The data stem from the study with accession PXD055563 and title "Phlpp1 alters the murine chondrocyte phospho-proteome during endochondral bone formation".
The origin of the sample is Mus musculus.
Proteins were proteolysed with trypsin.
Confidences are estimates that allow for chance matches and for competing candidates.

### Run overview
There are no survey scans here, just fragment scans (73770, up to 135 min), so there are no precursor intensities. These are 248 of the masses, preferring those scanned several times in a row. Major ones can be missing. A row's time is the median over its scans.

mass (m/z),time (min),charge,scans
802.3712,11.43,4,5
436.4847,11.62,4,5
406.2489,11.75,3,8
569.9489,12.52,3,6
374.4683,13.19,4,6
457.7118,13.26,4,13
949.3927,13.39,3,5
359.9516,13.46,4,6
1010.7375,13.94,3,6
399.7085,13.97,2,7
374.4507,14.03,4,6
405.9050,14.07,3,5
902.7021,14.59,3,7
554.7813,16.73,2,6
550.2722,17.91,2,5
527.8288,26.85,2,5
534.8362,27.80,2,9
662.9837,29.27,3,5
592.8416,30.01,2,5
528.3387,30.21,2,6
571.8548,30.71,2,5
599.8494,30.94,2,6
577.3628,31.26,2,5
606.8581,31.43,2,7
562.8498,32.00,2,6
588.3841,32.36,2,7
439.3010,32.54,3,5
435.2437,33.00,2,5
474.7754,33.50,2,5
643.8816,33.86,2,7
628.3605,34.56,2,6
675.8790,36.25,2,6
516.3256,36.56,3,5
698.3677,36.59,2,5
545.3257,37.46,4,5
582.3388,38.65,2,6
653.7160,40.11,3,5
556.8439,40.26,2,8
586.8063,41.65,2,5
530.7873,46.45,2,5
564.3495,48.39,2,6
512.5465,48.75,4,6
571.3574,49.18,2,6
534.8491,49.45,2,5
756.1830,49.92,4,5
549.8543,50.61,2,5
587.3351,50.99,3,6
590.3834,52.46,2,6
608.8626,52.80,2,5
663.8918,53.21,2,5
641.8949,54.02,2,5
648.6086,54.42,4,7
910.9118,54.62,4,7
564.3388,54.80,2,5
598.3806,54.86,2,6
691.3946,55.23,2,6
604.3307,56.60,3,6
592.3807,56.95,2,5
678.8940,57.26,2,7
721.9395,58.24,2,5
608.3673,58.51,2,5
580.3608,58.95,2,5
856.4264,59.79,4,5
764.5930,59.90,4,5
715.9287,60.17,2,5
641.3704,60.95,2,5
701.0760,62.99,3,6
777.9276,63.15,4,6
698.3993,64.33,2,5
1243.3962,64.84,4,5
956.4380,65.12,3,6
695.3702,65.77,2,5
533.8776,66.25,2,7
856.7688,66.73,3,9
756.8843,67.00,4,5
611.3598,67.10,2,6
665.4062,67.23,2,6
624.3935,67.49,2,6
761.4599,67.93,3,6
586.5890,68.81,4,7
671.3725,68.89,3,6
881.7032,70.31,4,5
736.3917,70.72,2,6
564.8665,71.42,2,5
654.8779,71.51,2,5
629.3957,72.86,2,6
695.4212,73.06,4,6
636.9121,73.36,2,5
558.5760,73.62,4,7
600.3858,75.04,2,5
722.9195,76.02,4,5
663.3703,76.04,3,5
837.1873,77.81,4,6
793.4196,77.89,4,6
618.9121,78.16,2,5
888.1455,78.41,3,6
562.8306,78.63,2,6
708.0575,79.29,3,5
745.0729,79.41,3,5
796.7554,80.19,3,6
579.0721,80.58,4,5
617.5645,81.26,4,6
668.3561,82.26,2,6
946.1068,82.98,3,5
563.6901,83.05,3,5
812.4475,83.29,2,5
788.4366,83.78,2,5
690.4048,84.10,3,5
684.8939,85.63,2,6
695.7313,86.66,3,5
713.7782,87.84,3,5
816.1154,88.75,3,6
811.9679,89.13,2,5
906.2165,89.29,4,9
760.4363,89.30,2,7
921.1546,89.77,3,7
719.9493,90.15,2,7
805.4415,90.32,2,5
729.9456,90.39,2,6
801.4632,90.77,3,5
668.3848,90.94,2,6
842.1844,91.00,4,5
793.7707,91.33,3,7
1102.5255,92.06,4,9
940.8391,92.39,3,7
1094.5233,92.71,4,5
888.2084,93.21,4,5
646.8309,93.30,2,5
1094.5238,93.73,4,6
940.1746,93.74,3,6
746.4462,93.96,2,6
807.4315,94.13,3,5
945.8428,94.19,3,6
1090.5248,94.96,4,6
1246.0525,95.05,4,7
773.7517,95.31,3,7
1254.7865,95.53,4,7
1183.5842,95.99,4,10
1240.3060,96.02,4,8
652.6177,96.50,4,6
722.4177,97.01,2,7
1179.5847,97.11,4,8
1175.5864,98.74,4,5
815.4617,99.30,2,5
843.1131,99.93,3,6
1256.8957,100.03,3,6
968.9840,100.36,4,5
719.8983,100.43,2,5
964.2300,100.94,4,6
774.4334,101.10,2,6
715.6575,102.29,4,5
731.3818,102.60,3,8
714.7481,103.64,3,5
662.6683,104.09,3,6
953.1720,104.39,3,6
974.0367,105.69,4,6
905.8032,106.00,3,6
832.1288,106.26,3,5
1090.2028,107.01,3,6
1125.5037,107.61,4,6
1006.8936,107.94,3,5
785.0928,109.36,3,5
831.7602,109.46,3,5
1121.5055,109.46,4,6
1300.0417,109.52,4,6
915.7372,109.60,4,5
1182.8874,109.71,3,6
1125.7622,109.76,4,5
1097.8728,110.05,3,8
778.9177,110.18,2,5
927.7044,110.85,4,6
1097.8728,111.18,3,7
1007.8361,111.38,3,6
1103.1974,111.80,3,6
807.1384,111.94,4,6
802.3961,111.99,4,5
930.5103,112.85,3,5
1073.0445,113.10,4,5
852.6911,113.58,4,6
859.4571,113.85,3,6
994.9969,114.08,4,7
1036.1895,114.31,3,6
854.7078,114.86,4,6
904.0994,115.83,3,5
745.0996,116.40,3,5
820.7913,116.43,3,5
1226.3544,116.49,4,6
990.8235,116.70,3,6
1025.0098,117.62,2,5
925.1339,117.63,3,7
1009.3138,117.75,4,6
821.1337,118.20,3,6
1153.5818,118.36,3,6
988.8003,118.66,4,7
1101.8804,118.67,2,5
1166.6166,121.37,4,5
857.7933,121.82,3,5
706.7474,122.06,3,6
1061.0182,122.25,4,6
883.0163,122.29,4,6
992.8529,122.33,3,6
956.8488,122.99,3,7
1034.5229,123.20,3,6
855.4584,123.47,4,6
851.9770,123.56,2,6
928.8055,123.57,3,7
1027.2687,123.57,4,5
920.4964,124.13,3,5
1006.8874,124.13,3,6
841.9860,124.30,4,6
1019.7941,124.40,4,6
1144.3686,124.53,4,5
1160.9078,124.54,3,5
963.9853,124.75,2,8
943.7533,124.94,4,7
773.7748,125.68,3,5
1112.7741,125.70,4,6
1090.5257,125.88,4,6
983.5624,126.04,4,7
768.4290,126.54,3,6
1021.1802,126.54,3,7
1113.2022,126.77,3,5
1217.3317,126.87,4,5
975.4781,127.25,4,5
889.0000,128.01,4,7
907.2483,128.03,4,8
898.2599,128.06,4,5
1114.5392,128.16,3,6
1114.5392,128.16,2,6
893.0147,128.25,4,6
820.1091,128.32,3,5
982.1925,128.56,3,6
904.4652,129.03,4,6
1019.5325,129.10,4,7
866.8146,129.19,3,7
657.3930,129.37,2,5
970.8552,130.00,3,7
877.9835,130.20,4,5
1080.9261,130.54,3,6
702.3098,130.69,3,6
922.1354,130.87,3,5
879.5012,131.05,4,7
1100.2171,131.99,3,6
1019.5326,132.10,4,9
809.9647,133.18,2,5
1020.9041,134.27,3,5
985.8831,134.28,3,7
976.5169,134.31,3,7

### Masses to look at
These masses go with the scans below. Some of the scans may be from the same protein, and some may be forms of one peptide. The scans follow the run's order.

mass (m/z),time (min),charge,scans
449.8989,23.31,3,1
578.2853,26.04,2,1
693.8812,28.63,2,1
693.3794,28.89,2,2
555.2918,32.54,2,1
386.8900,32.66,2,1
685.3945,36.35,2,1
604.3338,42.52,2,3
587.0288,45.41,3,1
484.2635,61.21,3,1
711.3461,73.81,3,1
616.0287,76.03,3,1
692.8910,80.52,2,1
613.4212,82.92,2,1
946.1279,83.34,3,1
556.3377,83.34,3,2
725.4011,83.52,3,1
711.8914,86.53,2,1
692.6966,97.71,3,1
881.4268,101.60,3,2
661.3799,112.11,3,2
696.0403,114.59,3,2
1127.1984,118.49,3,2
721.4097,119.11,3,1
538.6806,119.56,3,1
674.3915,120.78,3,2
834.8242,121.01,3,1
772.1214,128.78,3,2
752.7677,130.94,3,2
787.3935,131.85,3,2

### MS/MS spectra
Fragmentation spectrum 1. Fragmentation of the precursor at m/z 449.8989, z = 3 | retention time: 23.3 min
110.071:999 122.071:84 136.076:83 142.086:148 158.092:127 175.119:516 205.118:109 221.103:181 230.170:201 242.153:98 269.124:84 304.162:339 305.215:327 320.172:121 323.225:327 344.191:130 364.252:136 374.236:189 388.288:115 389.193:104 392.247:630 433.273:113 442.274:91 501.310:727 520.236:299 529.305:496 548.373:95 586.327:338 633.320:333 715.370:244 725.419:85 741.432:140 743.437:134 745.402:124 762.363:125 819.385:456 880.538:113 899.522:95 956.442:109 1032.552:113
Sequences that fit: {"(+304.21)-SHGELSEER": "99%"}
From: Calcium-binding and coiled-coil domain-containing protein 1 (Calcoco1, Q8CGU1)
Matched peaks:
110.071  H immonium
501.310  a2
392.247  b1
175.119  y1
529.305  b2
819.385  y7
304.162  y2
586.327  b3
633.320  y5
305.215  intact tag
520.236  y4
715.370  b4
364.252  a1
158.092  y1-NH3
762.363  y6
956.442  y8

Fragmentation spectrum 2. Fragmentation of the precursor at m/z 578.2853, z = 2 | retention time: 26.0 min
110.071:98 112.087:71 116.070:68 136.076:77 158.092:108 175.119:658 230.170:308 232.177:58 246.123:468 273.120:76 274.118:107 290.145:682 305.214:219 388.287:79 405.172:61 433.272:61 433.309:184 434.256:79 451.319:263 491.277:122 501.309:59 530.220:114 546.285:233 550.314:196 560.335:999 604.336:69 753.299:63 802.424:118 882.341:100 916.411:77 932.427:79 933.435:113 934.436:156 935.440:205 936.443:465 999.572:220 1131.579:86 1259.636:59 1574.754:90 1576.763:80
Sequences that fit: {"(+304.21)-M(+15.99)VAEDDR": "95%"}
From: Protein MON2 homolog (Mon2, Q80TL7)
Matched peaks:
290.145  y2
175.119  y1
546.285  parent-CH4SO 2+
305.214  intact tag
802.424  b5-CH4SO
158.092  y1-NH3
273.120  y2-NH3
112.087  R-NH3 immonium
604.336  b3-H2O
405.172  y3

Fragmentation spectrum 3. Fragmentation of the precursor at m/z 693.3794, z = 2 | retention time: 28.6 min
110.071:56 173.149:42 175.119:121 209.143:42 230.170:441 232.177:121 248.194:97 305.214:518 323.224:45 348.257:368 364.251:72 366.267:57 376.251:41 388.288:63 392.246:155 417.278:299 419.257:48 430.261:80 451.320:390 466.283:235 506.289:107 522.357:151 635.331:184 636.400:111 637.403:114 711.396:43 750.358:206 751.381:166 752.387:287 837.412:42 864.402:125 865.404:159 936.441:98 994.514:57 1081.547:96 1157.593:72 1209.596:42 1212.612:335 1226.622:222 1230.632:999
Sequences that fit: {"(+304.21)-SNEDNAK(+304.21)": "99%"}
From: DnaJ homolog subfamily C member 21 (Dnajc21, E9Q8D0)
Matched peaks:
305.214  intact tag
451.320  y1
750.358  b4
635.331  b3
392.246  b1
522.357  y2
864.402  b5
636.400  y3
506.289  b2
364.251  a1
994.514  y6

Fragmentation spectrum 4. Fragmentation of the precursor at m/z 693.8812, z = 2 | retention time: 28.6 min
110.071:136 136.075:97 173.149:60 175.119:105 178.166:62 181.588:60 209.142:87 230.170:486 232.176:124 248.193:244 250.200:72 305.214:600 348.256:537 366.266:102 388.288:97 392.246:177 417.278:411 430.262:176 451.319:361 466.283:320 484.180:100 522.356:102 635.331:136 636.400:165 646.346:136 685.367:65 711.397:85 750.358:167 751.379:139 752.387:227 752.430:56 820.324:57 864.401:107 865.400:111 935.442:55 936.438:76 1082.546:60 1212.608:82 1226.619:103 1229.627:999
Sequences that fit: {"(+304.21)-SNEDNAK(+304.21) isolated at M+1": "98%"}
From: DnaJ homolog subfamily C member 21 (Dnajc21, E9Q8D0)
Matched peaks:
305.214  intact tag
451.319  y1
392.246  b1
750.358  b4
636.400  y3
635.331  b3
865.400  b5 iso1
864.401  b5
522.356  y2
936.438  b6 iso1
935.442  b6

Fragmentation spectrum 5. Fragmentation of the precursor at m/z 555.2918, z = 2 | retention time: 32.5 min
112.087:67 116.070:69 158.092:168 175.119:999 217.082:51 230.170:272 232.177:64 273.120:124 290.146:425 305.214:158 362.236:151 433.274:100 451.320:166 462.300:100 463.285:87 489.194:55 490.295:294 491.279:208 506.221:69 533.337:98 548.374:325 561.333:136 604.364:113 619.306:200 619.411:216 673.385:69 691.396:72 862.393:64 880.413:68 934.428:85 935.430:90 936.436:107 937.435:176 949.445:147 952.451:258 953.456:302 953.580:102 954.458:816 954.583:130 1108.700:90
Sequences that fit: {"(+304.21)-GELSEDR": "99%"}
From: Regulator of nonsense transcripts 2 (Upf2, A2AT37)
Matched peaks:
175.119  y1
290.146  y2
491.279  b2
619.306  y5
158.092  y1-NH3
305.214  intact tag
362.236  b1
273.120  y2-NH3
604.364  b3
463.285  a2
691.396  b4
673.385  b4-H2O
506.221  y4
112.087  R-NH3 immonium
489.194  y4-NH3

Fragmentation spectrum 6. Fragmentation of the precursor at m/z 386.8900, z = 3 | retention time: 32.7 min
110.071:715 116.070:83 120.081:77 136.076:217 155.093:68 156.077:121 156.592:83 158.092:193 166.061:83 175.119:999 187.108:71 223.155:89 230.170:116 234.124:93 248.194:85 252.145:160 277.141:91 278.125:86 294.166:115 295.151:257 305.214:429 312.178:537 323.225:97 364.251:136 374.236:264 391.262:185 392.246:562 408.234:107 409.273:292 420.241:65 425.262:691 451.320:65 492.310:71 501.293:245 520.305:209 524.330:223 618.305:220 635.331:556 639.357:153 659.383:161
Sequences that fit: {"(+304.21)-SQDVLHR": "99%"}
From: Protein MON2 homolog (Mon2, Q80TL7)
Matched peaks:
175.119  y1
110.071  H immonium
425.262  y3
392.246  b1
635.331  b3
312.178  y2
305.214  intact tag
295.151  y2-NH3
524.330  y4
618.305  b3-NH3
520.305  b2
158.092  y1-NH3
639.357  y5
364.251  a1
294.166  y2-H2O
408.234  y3-NH3
156.592  y2 2+
492.310  a2

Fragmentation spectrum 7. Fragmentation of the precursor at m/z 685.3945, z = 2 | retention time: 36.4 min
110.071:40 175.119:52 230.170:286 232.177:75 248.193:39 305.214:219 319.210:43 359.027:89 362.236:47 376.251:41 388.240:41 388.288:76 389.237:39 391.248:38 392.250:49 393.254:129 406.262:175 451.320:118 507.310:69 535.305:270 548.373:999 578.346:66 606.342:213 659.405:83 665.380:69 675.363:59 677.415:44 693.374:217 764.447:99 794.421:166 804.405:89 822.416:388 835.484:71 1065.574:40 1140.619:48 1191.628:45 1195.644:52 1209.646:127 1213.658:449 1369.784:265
Sequences that fit: {"(+304.21)-TEASEPK(+304.21)": "99%"}
From: Lysine-rich nucleolar protein 1 (Knop1, Q9Z2Q2)
Matched peaks:
548.373  y2
822.416  b5
535.305  b2
1369.784  parent
305.214  intact tag
693.374  b4
606.342  b3
406.262  b1
794.421  a5
451.320  y1
764.447  y4
804.405  b5-H2O
659.405  y3-H2O
835.484  y5
665.380  a4
507.310  a2
578.346  a3
675.363  b4-H2O
677.415  y3

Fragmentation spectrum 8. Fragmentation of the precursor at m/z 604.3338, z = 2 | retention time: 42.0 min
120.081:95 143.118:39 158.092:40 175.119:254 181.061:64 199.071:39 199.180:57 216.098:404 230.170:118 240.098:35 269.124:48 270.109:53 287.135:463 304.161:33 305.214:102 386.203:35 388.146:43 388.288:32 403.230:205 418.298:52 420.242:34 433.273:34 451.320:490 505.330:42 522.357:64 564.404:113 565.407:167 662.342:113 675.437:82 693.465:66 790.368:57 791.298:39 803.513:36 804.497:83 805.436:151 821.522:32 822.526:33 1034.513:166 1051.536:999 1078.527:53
Sequences that fit: {"(+304.21)-LSGQDVER": "99%"}
From: 2-oxoglutarate dehydrogenase complex component E1 (Ogdh, Q60597)
Matched peaks:
287.135  y2-NH3
175.119  y1
403.230  y3
805.436  b5
305.214  intact tag
790.368  y7
418.298  b1
388.146  internal-SGQD
505.330  b2
158.092  y1-NH3
386.203  y3-NH3
304.161  y2

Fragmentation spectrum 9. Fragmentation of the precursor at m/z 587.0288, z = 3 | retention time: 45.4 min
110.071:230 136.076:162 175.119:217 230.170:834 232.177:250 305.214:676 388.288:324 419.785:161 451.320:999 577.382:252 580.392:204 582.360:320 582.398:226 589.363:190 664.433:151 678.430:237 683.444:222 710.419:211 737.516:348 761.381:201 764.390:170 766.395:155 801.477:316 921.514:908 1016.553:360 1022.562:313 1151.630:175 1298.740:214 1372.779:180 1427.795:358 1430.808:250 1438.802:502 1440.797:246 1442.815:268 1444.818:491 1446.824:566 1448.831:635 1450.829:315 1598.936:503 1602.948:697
Sequences that fit: {"(+304.21)-K(+304.21)TPNQMK(+304.21)": "99%"}
From: Serine/arginine-rich splicing factor 10 (Srsf10, Q9R0U0)
Matched peaks:
451.320  y1
921.514  y5
305.214  intact tag
737.516  b1
582.360  y2
1022.562  y6
710.419  y3
589.363  b5 2+
419.785  b2 2+

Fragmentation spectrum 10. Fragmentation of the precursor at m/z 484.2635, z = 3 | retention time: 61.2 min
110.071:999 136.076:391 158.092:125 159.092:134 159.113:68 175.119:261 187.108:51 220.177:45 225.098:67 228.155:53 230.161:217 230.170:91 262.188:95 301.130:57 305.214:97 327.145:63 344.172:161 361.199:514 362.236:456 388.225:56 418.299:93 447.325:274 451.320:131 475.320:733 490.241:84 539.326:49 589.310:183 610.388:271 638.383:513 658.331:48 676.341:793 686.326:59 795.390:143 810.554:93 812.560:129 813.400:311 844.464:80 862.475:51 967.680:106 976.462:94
Sequences that fit: {"(+304.21)-GLYHSVEWR": "99%"}
From: Procollagen galactosyltransferase 1 (Colgalt1, Q8K297)
Matched peaks:
110.071  H immonium
676.341  y5
475.320  b2
361.199  y2
638.383  b3
362.236  b1
136.076  Y immonium
813.400  y6
447.325  a2
610.388  a3
175.119  y1
589.310  y4
344.172  y2-NH3
795.390  y6-H2O
159.092  W immonium
158.092  y1-NH3
305.214  intact tag
976.462  y7
490.241  y3
844.464  b5-H2O
159.113  internal-SV-CO
225.098  internal-HS
301.130  internal-YH
388.225  b4 2+
862.475  b5
187.108  internal-SV
658.331  y5-H2O

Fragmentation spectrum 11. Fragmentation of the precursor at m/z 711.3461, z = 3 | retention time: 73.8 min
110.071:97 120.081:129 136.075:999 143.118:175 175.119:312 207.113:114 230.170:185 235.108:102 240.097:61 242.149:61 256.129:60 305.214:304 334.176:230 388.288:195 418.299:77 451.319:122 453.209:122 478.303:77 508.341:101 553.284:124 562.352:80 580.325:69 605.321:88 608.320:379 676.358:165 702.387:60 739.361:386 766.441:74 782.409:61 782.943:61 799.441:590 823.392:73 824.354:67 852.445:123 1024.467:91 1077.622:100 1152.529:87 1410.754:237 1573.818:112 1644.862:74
Sequences that fit: {"(+304.21)-SSEMLQQSLQQDYDR": "99%"}
From: Lysine-rich nucleolar protein 1 (Knop1, Q9Z2Q2)
Matched peaks:
136.075  Y immonium
739.361  b4
608.320  b3
175.119  y1
305.214  intact tag
852.445  b5
453.209  y3
1024.467  y8
1152.529  y9
580.325  a3
824.354  y6

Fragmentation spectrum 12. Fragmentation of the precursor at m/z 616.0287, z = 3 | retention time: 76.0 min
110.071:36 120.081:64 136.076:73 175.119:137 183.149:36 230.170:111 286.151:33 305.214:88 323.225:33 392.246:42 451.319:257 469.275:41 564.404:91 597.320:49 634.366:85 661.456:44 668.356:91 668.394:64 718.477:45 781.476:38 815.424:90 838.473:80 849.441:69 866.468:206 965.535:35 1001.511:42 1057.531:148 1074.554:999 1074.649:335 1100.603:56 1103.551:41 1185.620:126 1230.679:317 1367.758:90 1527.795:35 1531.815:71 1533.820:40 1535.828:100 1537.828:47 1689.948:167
Sequences that fit: {"(+304.21)-REFEVYGPIK(+304.21)": "99%"}
From: U1 small nuclear ribonucleoprotein 70 kDa (Snrnp70, Q62376)
Matched peaks:
451.319  y1
866.468  b4
1185.620  b7
564.404  y2
1367.758  y9-H2O
305.214  intact tag
838.473  a4
136.076  Y immonium
849.441  b4-NH3
120.081  F immonium
718.477  y4
661.456  y3
965.535  b5

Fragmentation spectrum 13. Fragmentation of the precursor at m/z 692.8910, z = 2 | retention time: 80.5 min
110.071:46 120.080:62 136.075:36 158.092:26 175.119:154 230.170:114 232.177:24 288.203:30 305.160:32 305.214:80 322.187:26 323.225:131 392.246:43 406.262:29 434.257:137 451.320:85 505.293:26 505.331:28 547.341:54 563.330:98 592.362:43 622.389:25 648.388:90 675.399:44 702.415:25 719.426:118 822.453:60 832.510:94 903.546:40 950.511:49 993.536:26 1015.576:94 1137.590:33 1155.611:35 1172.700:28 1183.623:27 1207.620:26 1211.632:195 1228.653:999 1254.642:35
Sequences that fit: {"(+304.21)-SLSTEQLFR": "99%"}
From: Armadillo repeat-containing protein 8 (Armc8, Q9DBR3)
Matched peaks:
175.119  y1
563.330  y4
305.214  intact tag
120.080  F immonium
822.453  b5
950.511  b6
675.399  b4-H2O
392.246  b1
592.362  b3
305.160  y2-NH3
505.331  b2
322.187  y2
158.092  y1-NH3
993.536  y8

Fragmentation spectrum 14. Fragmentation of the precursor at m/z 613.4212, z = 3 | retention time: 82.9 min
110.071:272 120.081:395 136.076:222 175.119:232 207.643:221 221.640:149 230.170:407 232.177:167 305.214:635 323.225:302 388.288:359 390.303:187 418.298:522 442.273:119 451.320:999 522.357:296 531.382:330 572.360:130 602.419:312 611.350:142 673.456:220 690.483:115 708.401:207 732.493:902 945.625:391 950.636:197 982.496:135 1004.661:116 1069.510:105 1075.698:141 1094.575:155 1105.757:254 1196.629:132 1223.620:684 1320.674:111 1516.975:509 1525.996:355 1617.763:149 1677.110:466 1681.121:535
Sequences that fit: {"(+304.21)-LLAAK(+304.21)PLAK(+304.21) isolated at M+1": "99%"}
From: Procollagen galactosyltransferase 1 (Colgalt1, Q8K297)
Matched peaks:
451.320  y1
732.493  y4
305.214  intact tag
418.298  b1
531.382  b2
602.419  b3
522.357  y2
1105.757  b5
673.456  b4
390.303  a1

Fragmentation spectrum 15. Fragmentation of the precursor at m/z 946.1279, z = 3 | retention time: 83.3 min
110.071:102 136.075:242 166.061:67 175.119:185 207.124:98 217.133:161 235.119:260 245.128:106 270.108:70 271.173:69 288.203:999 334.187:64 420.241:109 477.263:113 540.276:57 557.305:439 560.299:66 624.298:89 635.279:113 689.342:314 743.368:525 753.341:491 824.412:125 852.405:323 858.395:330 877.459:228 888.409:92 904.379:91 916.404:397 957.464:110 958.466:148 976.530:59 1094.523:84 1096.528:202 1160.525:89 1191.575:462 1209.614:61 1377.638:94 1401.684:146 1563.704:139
Sequences that fit: {"(+304.21)-LGSEADVESQDPDSTSLLESEAPR": "60%"}
From: Isoform 2 of E3 ubiquitin-protein ligase TRIM47 (Trim47, Q8C0E3-2) (or a close relative), if the peptide is right
Matched peaks:
877.459  b6
175.119  y1
1401.684  y13
976.530  b7
Likely interfering peptide: (+304.21)-DGM(+15.99)EYPFIGEGEPHVDGEPGDLR [z=3] - y2 288.203, b2 477.263, y5 557.305, b3 624.298, y7 743.368, b4 753.341, y8 858.395, b5 916.404, y9 957.464, y10 1094.523, b7 1160.525, y11 1191.575, y13 1377.638, y15 1563.704

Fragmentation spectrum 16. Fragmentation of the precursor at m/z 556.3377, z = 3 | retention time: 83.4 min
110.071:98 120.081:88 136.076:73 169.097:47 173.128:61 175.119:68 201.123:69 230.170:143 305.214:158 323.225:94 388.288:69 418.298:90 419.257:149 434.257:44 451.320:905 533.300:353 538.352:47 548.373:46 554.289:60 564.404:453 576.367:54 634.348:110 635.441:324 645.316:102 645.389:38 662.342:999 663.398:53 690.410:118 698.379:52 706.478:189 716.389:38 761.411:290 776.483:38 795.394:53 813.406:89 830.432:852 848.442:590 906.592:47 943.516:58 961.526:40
Sequences that fit: {"(+304.21)-NNEVSLAALK(+304.21)": "99%"}
From: Protein MON2 homolog (Mon2, Q80TL7)
Matched peaks:
662.342  b3
451.320  y1
830.432  b5-H2O
848.442  b5
564.404  y2
533.300  b2
635.441  y3
761.411  b4
706.478  y4
305.214  intact tag
419.257  b1
634.348  a3
645.316  b3-NH3
201.123  internal-SL
173.128  internal-SL-CO
943.516  b6-H2O
906.592  y6
961.526  b6

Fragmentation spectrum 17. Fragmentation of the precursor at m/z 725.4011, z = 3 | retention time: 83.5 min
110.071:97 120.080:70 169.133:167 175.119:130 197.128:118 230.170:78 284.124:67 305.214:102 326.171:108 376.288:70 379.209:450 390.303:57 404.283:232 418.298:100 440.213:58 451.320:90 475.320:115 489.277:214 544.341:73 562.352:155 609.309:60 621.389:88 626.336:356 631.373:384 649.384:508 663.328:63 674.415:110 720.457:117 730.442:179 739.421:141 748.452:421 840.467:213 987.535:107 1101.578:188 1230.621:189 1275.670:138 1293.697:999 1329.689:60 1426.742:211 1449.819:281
Sequences that fit: {"(+304.21)-VASSVPVENFTIHGGLSR": "99%"}
From: 2-oxoglutarate dehydrogenase complex component E1 (Ogdh, Q60597)
Matched peaks:
649.384  b4
748.452  b5
631.373  b4-H2O
626.336  y6
404.283  b1
489.277  y5
840.467  y8
1426.742  y13
1230.621  y11
1101.578  y10
730.442  b5-H2O
169.133  internal-VP-CO
562.352  b3
739.421  y7
175.119  y1
197.128  internal-VP
720.457  a5
475.320  b2
326.171  internal-PVE
987.535  y9
305.214  intact tag
110.071  H immonium
621.389  a4
544.341  b3-H2O
120.080  F immonium
376.288  a1
609.309  y6-NH3
1329.689  y12
440.213  internal-PVEN

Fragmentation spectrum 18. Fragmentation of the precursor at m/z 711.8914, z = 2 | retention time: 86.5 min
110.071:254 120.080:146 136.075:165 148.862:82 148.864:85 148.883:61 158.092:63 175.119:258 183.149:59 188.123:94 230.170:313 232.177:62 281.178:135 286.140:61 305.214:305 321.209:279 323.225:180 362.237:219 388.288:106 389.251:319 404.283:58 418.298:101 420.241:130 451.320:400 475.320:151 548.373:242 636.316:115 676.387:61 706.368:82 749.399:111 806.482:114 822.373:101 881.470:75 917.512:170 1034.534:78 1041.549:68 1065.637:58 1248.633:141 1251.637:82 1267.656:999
Sequences that fit: {"(+304.21)-SDELLGDLTR": "90%"}
From: Pleckstrin homology-like domain family B member 2 (Phldb2, Q8K1N2)
Matched peaks:
389.251  y3
305.214  intact tag
175.119  y1
636.316  b3
749.399  b4
1034.534  b7
158.092  y1-NH3

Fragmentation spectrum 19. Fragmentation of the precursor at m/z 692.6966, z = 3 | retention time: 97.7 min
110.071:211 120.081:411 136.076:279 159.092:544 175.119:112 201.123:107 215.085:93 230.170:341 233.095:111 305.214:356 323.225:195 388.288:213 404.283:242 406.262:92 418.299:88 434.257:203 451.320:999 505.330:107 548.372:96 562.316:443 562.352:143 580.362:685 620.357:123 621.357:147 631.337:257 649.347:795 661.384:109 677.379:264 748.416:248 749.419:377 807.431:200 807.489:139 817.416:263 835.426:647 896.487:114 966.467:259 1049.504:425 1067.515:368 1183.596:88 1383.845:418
Sequences that fit: {"(+304.21)-EQSWMTMANLEK(+304.21)": "99%"}
From: DnaJ homolog subfamily C member 21 (Dnajc21, E9Q8D0)
Matched peaks:
451.320  y1
649.347  b3
580.362  y2
835.426  b4
159.092  W immonium
562.316  b2
1049.504  b6-H2O
1067.515  b6
305.214  intact tag
817.416  b4-H2O
966.467  b5
631.337  b3-H2O
434.257  b1
807.431  a4
621.357  a3
562.352  y2-H2O
807.489  y4
233.095  internal-MT
215.085  internal-MT-H2O
406.262  a1

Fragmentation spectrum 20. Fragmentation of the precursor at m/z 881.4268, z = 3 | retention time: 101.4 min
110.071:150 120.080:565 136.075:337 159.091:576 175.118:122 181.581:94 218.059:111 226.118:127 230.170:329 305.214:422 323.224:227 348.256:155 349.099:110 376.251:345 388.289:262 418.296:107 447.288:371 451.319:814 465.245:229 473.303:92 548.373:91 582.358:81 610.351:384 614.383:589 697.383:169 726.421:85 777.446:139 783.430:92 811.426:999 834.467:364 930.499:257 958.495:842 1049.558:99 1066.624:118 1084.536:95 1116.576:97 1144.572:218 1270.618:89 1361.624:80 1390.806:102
Sequences that fit: {"(+304.21)-AAYSNFWC(+57.02)GMTSQGYYK(+304.21)": "99%"}
From: Procollagen galactosyltransferase 1 (Colgalt1, Q8K297)
Matched peaks:
811.426  b5
958.495  b6
451.319  y1
614.383  y2
159.091  W immonium
120.080  F immonium
305.214  intact tag
610.351  b3
447.288  b2
834.467  y4
376.251  b1
136.075  Y immonium
930.499  a6
1144.572  b7
697.383  b4
348.256  a1
777.446  y3
218.059  internal-C(+57.02)G
349.099  internal-C(+57.02)GM
1049.558  y6
1116.576  a7
783.430  a5
582.358  a3
1361.624  b9

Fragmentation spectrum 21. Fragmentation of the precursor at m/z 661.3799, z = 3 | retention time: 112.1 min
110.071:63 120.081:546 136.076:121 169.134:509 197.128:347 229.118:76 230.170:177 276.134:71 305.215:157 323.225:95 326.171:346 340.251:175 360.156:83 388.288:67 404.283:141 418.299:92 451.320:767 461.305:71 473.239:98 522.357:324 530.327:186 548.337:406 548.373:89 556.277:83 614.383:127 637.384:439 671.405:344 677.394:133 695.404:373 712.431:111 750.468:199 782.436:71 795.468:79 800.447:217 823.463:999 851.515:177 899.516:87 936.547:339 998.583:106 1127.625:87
Sequences that fit: {"(+304.21)-VGSFQLFVEGYK(+304.21)": "99%"}
From: Phosphatidylinositol 4-kinase type 2-alpha (Pi4k2a, Q2TBE6)
Matched peaks:
823.463  b5
451.320  y1
120.081  F immonium
548.337  b3
695.404  b4
671.405  y3
936.547  b6
800.447  y4
530.327  b3-H2O
305.215  intact tag
404.283  b1
677.394  b4-H2O
614.383  y2
136.076  Y immonium
899.516  y5
795.468  a5
229.118  internal-VE
461.305  b2
276.134  internal-FQ
782.436  y4-H2O

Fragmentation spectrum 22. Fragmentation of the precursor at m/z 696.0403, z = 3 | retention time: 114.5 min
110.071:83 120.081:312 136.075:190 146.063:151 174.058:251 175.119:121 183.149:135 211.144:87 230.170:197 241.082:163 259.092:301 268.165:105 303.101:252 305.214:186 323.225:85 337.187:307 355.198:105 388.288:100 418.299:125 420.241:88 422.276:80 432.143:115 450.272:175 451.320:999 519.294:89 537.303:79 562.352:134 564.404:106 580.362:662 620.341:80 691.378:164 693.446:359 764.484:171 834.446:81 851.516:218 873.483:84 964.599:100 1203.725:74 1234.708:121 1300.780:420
Sequences that fit: {"(+42.01)-MEEPLGSPPAALSALEK(+304.21)": "99%"}
From: RILP-like protein 1 (Rilpl1, Q9JJC6)
Matched peaks:
451.320  y1
580.362  y2
1300.780  y10
693.446  y3
337.187  internal-PPAA
259.092  internal-EE
303.101  b2
174.058  b1
851.516  y5
305.214  intact tag
450.272  internal-PPAAL
764.484  y4
241.082  internal-EE-H2O
146.063  a1
183.149  internal-PL-CO
562.352  y2-H2O
432.143  b3
355.198  internal-PLGS
268.165  internal-PLG
964.599  y6
211.144  internal-PL
537.303  internal-PPAALS
1203.725  y9

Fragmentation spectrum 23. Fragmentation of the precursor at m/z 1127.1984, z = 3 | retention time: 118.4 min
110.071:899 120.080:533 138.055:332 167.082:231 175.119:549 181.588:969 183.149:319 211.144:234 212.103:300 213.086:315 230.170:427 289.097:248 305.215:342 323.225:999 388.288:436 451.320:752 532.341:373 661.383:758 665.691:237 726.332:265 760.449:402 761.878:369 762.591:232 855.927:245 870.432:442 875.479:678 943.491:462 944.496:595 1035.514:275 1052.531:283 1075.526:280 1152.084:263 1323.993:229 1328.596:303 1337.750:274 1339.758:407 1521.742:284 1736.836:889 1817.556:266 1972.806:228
Sequences that fit: none found

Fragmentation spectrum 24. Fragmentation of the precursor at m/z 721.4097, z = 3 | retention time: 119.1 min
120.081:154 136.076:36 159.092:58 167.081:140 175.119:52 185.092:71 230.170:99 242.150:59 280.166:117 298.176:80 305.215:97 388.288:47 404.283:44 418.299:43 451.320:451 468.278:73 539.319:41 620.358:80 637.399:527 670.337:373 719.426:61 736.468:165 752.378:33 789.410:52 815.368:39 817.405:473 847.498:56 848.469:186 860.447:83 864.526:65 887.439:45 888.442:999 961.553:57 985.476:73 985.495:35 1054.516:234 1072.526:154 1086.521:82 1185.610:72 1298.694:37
Sequences that fit: {"(+304.21)-YSDFAPSLLQVWK(+304.21)": "99%"}
From: Regulator of nonsense transcripts 2 (Upf2, A2AT37)
Matched peaks:
888.442  b5
637.399  y2
817.405  b4
451.320  y1
670.337  b3
1054.516  b7-H2O
736.468  y3
120.081  F immonium
1072.526  b7
167.081  internal-PS-H2O
280.166  internal-PSL-H2O
305.215  intact tag
860.447  a5
298.176  internal-PSL
468.278  b1
1185.610  b8
185.092  internal-PS
864.526  y4
242.150  internal-LQ
159.092  W immonium
847.498  y4-NH3
789.410  a4
539.319  internal-PSLLQ
1298.694  b9
136.076  Y immonium
985.495  b6

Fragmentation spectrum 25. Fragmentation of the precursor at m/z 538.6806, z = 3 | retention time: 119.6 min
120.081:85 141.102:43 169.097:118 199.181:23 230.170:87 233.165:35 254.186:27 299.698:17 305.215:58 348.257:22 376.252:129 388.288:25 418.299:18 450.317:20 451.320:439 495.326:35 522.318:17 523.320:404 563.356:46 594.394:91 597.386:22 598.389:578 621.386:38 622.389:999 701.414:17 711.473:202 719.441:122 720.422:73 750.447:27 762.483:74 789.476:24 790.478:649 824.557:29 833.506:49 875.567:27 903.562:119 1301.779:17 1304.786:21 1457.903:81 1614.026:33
Sequences that fit: {"(+304.21)-AFVPAILFK(+304.21)": "99%"}
From: Regulator of nonsense transcripts 2 (Upf2, A2AT37)
Matched peaks:
622.389  b3
790.478  b5
598.389  y2
451.320  y1
523.320  b2
711.473  y3
376.252  b1
719.441  b4
903.562  b6
169.097  internal-PA
594.394  a3
120.081  F immonium
762.483  a5
305.215  intact tag
141.102  internal-PA-CO
495.326  a2
1614.026  parent
824.557  y4
875.567  a6
348.257  a1
299.698  y2 2+

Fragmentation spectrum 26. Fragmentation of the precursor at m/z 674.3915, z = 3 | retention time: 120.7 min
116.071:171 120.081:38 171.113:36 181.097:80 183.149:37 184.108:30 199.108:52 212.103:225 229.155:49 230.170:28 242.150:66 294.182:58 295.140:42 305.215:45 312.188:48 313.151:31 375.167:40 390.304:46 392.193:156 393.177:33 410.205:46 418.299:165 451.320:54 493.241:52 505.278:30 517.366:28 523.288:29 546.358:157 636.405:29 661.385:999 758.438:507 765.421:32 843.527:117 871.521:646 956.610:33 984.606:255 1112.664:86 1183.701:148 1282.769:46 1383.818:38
Sequences that fit: {"(+304.21)-IQDPLLQAVTPNPTLP": "99%"}
From: tRNA (guanine-N(7)-)-methyltransferase (Mettl1, Q9Z120)
Matched peaks:
661.385  b3
871.521  b5
758.438  b4
984.606  b6
212.103  internal-PN
116.071  y1
418.299  b1
546.358  b2
1183.701  b8
843.527  a5
1112.664  b7
181.097  internal-TP-H2O
242.150  internal-LQ
199.108  internal-TP
229.155  y2
312.188  y3-H2O
1282.769  b9
390.304  a1
410.205  internal-TPNP
305.215  intact tag
295.140  internal-TPN-H2O
1383.818  b10
171.113  internal-AV
956.610  a6
313.151  internal-TPN
184.108  internal-PN-CO
523.288  y5-H2O

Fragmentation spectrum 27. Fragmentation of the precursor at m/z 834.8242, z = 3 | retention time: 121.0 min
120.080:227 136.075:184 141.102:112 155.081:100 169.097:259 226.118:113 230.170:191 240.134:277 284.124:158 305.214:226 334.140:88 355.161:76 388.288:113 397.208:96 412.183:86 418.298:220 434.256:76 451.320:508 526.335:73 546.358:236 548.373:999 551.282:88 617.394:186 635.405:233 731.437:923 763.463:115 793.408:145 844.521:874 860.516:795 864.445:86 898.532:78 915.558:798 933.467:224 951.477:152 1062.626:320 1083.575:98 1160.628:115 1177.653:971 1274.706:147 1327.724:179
Sequences that fit: {"(+304.21)-LQANLAFDPAALLPGASPK(+304.21)": "99%"}
From: CapZ-interacting protein (Rcsd1, Q3UZA1)
Matched peaks:
548.373  y2
1177.653  b8
731.437  b4
844.521  b5
915.558  b6
860.516  y6
451.320  y1
1062.626  b7
240.134  internal-PAA
169.097  internal-PA
546.358  b2
635.405  y3
120.080  F immonium
305.214  intact tag
418.298  b1
617.394  b3
1327.724  b10-H2O
284.124  internal-DPA
1274.706  b9
1160.628  b8-NH3
763.463  y5
226.118  internal-PGA
141.102  internal-PA-CO
155.081  internal-PG
334.140  internal-AFD
898.532  b6-NH3
355.161  internal-DPAA

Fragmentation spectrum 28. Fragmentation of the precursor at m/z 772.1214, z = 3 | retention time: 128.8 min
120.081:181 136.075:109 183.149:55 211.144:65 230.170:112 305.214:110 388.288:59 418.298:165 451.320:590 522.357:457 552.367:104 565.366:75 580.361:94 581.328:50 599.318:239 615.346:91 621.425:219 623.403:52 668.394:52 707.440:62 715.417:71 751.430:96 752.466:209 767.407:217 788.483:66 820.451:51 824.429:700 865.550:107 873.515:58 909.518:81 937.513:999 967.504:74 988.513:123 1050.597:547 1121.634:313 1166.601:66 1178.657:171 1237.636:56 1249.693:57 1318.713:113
Sequences that fit: {"(+304.21)-FM(+15.99)PAGLIAGASLLMVAK(+304.21)": "99%"}
From: Transmembrane protein 14C (Tmem14c, Q9CQN6)
Matched peaks:
937.513  b6
824.429  b5
451.320  y1
1050.597  b7
522.357  y2
1121.634  b8
599.318  b2
621.425  y3
767.407  b4
752.466  y4
120.081  F immonium
1178.657  b9
1318.713  b11-H2O
305.214  intact tag
865.550  y5
909.518  a6
873.515  b6-CH4SO
1249.693  b10

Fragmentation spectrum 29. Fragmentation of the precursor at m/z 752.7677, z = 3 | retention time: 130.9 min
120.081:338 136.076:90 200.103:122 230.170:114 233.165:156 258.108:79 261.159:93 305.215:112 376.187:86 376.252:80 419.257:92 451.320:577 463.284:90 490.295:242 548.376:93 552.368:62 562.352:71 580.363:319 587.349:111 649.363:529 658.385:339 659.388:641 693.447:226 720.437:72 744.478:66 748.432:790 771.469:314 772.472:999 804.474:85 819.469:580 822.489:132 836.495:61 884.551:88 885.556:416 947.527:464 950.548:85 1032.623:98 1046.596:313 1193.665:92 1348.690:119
Sequences that fit: {"(+304.21)-ASWVAQVFLQELEK(+304.21)": "99%"}
From: Tetratricopeptide repeat protein 7A (Ttc7a, Q8BGB2)
Matched peaks:
748.432  b4
819.469  b5
451.320  y1
649.363  b3
947.527  b6
120.081  F immonium
580.363  y2
1046.596  b7
693.447  y3
233.165  internal-FL-CO
822.489  y4
200.103  internal-AQ
305.215  intact tag
261.159  internal-FL
1193.665  b8
463.284  b2
804.474  y11 2+
950.548  y5
376.252  b1
258.108  internal-QE
720.437  a4
562.352  y2-H2O

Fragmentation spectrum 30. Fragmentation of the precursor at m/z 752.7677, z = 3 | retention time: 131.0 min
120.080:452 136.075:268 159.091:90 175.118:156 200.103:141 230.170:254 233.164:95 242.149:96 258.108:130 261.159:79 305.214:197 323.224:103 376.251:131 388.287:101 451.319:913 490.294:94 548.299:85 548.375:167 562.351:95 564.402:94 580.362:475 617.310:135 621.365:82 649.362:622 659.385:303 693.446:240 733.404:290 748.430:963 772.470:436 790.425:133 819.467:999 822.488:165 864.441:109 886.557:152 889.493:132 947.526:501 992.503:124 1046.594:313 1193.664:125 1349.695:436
The same precursor as scan 29 and at about the same time. Recurring here: that scan's b5, b6, b7, b8, y1, y2, y3 and y4.
Sequences that fit: {"(+304.21)-ASWVAQVFLQELEK(+304.21)": "99%"}
From: Tetratricopeptide repeat protein 7A (Ttc7a, Q8BGB2)
Matched peaks:
819.467  b5
748.430  b4
451.319  y1
649.362  b3
947.526  b6
580.362  y2
120.080  F immonium
1046.594  b7
693.446  y3
305.214  intact tag
822.488  y4
200.103  internal-AQ
376.251  b1
258.108  internal-QE
1193.664  b8
242.149  internal-LQ
562.351  y2-H2O
233.164  internal-FL-CO
159.091  W immonium
621.365  a3
261.159  internal-FL

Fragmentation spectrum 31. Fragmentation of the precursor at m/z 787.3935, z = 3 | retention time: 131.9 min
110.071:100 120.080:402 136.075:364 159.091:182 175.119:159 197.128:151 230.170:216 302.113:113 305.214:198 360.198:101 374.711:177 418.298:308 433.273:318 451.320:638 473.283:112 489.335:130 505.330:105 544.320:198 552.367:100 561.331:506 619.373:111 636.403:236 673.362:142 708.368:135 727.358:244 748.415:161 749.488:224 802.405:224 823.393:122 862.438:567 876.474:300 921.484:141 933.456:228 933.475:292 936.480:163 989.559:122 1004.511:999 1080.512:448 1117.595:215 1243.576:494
Sequences that fit: {"(+304.21)-QQWDAAIYFMEEALQGR": "99%"}
From: Dynamin-like GTPase OPA1, mitochondrial (Opa1, P58281)
Matched peaks:
1004.511  b6
862.438  b4
561.331  b2
1243.576  y10
1080.512  y9
120.080  F immonium
136.075  Y immonium
433.273  b1
933.475  b5
802.405  y7
1117.595  b7
305.214  intact tag
544.320  y5
159.091  W immonium
175.119  y1
673.362  y6
302.113  internal-WD
473.283  y4
360.198  y3

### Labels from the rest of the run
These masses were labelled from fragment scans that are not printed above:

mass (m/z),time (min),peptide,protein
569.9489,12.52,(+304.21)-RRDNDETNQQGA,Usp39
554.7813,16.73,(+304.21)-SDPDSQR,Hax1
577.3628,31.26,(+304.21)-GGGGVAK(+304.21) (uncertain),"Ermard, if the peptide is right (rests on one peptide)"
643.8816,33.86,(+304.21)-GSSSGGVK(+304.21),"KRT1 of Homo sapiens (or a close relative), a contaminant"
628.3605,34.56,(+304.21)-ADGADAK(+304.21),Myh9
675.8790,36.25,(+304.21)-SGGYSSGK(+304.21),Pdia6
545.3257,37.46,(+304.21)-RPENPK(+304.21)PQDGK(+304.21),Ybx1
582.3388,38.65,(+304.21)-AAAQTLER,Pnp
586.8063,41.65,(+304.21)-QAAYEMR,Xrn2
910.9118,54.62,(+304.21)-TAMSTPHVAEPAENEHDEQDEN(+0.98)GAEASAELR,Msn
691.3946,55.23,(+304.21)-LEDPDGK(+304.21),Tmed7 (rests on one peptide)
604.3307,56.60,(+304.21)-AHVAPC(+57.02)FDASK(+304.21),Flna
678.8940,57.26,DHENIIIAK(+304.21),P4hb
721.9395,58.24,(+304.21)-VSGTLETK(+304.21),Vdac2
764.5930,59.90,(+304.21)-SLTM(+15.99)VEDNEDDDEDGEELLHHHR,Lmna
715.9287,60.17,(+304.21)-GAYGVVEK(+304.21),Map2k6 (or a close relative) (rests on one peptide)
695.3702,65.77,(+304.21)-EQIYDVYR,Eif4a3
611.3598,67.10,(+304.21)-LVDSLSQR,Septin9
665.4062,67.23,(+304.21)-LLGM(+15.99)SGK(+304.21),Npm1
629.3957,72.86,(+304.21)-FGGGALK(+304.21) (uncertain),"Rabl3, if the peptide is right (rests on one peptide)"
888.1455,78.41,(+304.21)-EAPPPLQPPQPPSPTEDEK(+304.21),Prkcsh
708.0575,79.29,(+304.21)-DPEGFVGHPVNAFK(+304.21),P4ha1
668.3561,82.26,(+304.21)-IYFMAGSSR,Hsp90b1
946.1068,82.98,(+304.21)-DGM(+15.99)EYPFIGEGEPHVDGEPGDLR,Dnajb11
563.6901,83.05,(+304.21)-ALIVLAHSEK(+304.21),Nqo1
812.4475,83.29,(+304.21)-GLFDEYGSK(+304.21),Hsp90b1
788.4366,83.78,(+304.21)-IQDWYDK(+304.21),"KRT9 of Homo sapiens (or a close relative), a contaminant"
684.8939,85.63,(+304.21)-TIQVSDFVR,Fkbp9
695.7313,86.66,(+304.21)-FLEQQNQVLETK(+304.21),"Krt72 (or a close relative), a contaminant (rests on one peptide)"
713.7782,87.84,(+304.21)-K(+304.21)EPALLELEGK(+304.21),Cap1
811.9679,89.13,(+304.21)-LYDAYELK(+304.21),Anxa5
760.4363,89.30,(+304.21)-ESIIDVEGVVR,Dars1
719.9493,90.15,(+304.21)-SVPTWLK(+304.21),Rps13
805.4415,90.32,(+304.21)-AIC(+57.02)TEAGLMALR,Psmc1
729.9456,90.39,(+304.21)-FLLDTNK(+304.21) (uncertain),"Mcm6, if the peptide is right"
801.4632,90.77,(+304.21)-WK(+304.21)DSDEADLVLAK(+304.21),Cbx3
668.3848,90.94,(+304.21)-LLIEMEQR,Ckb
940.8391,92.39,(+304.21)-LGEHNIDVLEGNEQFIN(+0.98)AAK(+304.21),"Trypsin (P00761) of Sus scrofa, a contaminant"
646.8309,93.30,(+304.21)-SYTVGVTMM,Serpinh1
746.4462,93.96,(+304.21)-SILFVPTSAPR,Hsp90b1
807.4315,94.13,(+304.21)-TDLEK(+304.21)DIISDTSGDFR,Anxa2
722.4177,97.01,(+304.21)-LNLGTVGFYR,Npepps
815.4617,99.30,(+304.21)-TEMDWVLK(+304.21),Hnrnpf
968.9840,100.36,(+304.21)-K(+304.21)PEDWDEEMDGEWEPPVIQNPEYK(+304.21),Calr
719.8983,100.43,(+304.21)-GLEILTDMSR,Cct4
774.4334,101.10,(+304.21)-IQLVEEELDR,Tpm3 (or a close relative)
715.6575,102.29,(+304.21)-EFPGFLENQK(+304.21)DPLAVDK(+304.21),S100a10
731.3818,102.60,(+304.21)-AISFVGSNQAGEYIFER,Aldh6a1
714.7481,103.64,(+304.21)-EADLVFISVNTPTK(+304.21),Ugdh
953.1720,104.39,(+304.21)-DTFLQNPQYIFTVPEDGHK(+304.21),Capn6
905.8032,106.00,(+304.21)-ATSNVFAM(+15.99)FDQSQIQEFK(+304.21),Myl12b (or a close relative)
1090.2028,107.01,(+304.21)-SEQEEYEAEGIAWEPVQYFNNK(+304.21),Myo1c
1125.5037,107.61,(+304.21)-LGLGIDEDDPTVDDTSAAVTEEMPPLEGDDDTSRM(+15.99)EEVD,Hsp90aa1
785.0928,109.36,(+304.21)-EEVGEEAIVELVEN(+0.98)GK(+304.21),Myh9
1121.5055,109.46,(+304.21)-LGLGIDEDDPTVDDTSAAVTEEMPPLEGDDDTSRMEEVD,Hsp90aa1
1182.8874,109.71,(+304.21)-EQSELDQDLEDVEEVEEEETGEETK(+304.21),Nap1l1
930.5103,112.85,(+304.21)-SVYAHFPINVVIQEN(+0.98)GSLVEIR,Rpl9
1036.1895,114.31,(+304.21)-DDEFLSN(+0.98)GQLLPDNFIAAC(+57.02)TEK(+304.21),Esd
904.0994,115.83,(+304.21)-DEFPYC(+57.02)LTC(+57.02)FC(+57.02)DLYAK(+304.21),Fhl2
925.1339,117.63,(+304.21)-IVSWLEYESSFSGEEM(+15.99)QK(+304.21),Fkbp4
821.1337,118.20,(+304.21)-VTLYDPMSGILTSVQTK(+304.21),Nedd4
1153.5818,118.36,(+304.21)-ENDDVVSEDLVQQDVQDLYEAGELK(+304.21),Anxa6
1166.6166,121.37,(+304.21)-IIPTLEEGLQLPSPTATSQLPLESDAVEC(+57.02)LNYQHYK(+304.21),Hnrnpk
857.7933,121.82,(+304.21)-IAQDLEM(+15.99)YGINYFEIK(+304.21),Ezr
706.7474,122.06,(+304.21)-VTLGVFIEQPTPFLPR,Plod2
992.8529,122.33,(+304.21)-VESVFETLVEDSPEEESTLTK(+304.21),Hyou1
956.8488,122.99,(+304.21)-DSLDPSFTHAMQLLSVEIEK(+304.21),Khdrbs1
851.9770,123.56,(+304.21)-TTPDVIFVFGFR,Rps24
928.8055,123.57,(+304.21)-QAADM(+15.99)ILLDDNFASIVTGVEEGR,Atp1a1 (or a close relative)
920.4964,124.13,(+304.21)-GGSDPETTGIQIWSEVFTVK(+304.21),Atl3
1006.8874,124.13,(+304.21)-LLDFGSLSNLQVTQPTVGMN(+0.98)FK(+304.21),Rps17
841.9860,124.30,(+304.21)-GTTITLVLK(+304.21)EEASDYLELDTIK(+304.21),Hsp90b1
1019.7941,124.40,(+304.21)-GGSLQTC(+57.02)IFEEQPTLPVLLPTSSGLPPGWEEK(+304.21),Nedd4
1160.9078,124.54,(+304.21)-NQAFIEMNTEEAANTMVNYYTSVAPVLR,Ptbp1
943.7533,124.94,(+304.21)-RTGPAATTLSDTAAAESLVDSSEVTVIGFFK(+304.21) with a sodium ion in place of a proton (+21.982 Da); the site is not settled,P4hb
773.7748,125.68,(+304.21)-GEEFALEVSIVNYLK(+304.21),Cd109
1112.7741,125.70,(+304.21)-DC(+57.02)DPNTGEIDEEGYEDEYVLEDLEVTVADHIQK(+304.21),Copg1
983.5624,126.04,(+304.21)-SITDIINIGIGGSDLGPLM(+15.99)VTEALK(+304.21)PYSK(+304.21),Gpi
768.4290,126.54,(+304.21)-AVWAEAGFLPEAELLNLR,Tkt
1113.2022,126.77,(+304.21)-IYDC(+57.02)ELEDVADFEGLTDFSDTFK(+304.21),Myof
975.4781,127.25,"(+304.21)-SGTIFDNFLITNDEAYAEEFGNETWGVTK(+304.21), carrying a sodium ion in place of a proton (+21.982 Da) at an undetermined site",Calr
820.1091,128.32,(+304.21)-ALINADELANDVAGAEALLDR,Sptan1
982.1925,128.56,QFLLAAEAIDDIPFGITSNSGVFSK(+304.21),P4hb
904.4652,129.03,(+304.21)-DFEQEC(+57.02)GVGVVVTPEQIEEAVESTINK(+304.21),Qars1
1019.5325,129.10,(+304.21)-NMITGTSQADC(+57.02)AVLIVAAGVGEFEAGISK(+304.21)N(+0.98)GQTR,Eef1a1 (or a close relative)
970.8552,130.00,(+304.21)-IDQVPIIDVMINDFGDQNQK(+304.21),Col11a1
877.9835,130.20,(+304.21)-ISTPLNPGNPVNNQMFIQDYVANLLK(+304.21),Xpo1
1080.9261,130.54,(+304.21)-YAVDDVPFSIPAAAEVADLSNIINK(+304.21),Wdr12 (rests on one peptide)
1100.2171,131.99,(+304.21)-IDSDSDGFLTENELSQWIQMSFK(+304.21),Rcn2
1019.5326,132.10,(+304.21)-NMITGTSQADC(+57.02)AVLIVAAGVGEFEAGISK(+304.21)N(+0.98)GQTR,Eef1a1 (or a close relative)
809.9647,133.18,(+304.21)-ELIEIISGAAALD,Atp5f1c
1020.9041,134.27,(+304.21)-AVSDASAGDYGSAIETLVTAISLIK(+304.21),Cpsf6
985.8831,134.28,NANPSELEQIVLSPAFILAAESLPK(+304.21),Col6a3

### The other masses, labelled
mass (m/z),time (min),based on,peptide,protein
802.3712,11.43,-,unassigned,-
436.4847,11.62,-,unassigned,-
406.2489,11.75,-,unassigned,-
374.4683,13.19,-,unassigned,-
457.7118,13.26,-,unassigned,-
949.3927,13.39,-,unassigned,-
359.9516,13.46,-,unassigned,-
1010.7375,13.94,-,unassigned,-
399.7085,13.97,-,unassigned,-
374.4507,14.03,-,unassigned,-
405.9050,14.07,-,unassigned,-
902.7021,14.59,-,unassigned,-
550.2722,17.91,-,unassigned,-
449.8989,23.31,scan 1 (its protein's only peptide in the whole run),(+304.21)-SHGELSEER,Calcoco1 (rests on one peptide)
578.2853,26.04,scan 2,(+304.21)-M(+15.99)VAEDDR,Mon2
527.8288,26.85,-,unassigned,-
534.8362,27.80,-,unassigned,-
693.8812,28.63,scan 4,(+304.21)-SNEDNAK(+304.21) isolated at M+1,Dnajc21
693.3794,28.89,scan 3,(+304.21)-SNEDNAK(+304.21),Dnajc21
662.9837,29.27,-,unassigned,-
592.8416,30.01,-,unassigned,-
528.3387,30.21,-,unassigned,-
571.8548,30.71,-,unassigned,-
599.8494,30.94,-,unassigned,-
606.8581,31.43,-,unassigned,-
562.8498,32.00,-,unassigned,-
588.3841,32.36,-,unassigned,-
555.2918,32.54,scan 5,(+304.21)-GELSEDR,Upf2
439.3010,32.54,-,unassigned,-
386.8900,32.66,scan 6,(+304.21)-SQDVLHR,Mon2
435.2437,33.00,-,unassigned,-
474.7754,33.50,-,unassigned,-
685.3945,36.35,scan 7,(+304.21)-TEASEPK(+304.21),Knop1
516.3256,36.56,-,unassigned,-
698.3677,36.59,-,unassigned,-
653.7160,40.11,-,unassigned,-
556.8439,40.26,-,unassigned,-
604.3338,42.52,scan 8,(+304.21)-LSGQDVER,Ogdh
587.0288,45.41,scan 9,(+304.21)-K(+304.21)TPNQMK(+304.21),Srsf10
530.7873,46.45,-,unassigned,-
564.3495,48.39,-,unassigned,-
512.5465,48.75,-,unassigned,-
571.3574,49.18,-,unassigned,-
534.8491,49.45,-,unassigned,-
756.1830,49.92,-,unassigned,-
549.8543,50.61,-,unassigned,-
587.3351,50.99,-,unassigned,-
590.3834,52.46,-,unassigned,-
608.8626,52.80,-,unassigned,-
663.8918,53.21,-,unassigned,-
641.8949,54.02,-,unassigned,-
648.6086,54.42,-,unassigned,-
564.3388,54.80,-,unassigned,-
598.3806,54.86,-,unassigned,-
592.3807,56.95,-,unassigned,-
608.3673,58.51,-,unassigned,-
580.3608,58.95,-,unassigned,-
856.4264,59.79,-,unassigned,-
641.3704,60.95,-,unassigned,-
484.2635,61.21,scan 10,(+304.21)-GLYHSVEWR,Colgalt1
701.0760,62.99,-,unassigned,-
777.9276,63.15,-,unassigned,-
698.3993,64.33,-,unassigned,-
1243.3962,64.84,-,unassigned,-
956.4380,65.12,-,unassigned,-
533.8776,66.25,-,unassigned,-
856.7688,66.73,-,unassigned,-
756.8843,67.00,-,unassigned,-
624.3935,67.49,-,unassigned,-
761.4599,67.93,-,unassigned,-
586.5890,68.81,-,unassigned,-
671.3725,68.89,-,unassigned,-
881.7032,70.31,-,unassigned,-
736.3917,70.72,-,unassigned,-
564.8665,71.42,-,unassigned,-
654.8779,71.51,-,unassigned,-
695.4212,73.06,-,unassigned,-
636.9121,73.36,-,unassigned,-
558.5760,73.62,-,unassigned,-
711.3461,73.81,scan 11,(+304.21)-SSEMLQQSLQQDYDR,Knop1
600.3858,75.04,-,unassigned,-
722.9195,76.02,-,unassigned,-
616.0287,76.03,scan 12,(+304.21)-REFEVYGPIK(+304.21),Snrnp70
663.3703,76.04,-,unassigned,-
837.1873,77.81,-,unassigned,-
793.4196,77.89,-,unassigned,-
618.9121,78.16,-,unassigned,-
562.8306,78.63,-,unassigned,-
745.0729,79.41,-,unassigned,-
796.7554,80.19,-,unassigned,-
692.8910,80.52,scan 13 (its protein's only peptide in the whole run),(+304.21)-SLSTEQLFR,Armc8 (rests on one peptide)
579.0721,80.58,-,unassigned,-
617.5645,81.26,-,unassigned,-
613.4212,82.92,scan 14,(+304.21)-LLAAK(+304.21)PLAK(+304.21) isolated at M+1,Colgalt1
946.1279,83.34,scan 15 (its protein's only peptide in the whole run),(+304.21)-LGSEADVESQDPDSTSLLESEAPR (uncertain),"Trim47 (or a close relative), if the peptide is right (rests on one peptide)"
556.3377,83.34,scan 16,(+304.21)-NNEVSLAALK(+304.21),Mon2
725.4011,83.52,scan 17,(+304.21)-VASSVPVENFTIHGGLSR,Ogdh
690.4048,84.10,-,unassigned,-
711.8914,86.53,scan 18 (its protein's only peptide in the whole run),(+304.21)-SDELLGDLTR,Phldb2 (rests on one peptide)
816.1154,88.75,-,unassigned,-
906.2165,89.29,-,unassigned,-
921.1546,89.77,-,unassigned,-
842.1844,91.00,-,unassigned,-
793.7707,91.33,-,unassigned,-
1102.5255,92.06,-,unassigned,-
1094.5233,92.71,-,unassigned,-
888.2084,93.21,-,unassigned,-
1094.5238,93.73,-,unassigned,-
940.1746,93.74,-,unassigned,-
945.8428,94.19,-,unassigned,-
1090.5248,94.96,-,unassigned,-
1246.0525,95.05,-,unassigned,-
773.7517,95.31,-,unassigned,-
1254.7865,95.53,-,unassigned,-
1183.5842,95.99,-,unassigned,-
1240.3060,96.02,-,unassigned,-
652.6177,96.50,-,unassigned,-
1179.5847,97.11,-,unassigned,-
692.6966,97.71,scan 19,(+304.21)-EQSWMTMANLEK(+304.21),Dnajc21
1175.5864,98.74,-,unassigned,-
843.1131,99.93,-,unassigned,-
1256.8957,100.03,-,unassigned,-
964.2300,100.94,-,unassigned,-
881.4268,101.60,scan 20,(+304.21)-AAYSNFWC(+57.02)GMTSQGYYK(+304.21),Colgalt1
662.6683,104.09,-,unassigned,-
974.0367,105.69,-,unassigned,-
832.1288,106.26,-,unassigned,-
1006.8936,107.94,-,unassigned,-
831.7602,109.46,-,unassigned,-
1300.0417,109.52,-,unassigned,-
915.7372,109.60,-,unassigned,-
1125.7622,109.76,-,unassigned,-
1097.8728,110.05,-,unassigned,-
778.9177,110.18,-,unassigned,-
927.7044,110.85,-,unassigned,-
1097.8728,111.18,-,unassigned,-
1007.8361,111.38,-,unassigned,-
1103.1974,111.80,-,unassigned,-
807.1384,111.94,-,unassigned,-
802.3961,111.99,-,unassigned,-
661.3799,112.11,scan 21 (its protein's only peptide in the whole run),(+304.21)-VGSFQLFVEGYK(+304.21),Pi4k2a (rests on one peptide)
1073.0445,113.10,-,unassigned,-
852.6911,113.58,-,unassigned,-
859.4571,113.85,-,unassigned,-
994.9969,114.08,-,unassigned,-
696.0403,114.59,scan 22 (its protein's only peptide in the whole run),(+42.01)-MEEPLGSPPAALSALEK(+304.21),Rilpl1 (rests on one peptide)
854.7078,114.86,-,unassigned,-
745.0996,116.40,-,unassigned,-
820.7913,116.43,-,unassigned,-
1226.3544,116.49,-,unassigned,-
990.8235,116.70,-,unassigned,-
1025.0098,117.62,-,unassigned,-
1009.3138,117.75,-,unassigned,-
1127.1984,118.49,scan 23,unassigned,-
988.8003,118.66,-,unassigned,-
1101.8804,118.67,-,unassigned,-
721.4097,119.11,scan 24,(+304.21)-YSDFAPSLLQVWK(+304.21),Upf2
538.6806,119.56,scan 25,(+304.21)-AFVPAILFK(+304.21),Upf2
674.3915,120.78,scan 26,(+304.21)-IQDPLLQAVTPNPTLP,Mettl1
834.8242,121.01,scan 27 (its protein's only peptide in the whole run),(+304.21)-LQANLAFDPAALLPGASPK(+304.21),Rcsd1 (rests on one peptide)
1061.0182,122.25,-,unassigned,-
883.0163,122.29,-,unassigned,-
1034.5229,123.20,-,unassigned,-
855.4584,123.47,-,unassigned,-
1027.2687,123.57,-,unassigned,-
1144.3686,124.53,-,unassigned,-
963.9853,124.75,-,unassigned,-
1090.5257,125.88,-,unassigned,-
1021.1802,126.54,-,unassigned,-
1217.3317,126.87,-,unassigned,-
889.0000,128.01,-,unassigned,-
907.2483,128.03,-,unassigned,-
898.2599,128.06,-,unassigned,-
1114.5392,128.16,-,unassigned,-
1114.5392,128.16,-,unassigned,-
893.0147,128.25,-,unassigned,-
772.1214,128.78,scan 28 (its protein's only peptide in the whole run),(+304.21)-FM(+15.99)PAGLIAGASLLMVAK(+304.21),Tmem14c (rests on one peptide)
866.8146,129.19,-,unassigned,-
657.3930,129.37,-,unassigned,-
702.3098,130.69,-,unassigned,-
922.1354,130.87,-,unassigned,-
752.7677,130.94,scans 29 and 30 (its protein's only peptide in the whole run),(+304.21)-ASWVAQVFLQELEK(+304.21),Ttc7a (rests on one peptide)
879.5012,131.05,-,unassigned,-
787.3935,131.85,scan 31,(+304.21)-QQWDAAIYFMEEALQGR,Opa1
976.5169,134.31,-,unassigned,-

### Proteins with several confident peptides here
- Scans 2, 6 and 16: 3 peptides of Protein MON2 homolog (Mon2, Q80TL7). These scans cover residues 180-186, 1156-1165 and 1613-1619 of its 1715 residues.
- Scans 3, 4 and 19: 2 peptides of DnaJ homolog subfamily C member 21 (Dnajc21, E9Q8D0). These scans cover residues 255-266 and 419-425 of its 531 residues.
- Scans 5, 24 and 25: 3 peptides of Regulator of nonsense transcripts 2 (Upf2, A2AT37). These scans cover residues 232-244, 388-394 and 475-483 of its 1269 residues.
- Scans 7 and 11: 2 peptides of Lysine-rich nucleolar protein 1 (Knop1, Q9Z2Q2). These scans cover residues 350-356 and 428-442 of its 478 residues.
- Scans 8 and 17: 2 peptides of 2-oxoglutarate dehydrogenase complex component E1 (Ogdh, Q60597). These scans cover residues 620-637 and 673-680 of its 1023 residues.
- Scans 10, 14 and 20: 3 peptides of Procollagen galactosyltransferase 1 (Colgalt1, Q8K297). These scans cover residues 105-113, 191-207 and 504-512 of its 617 residues.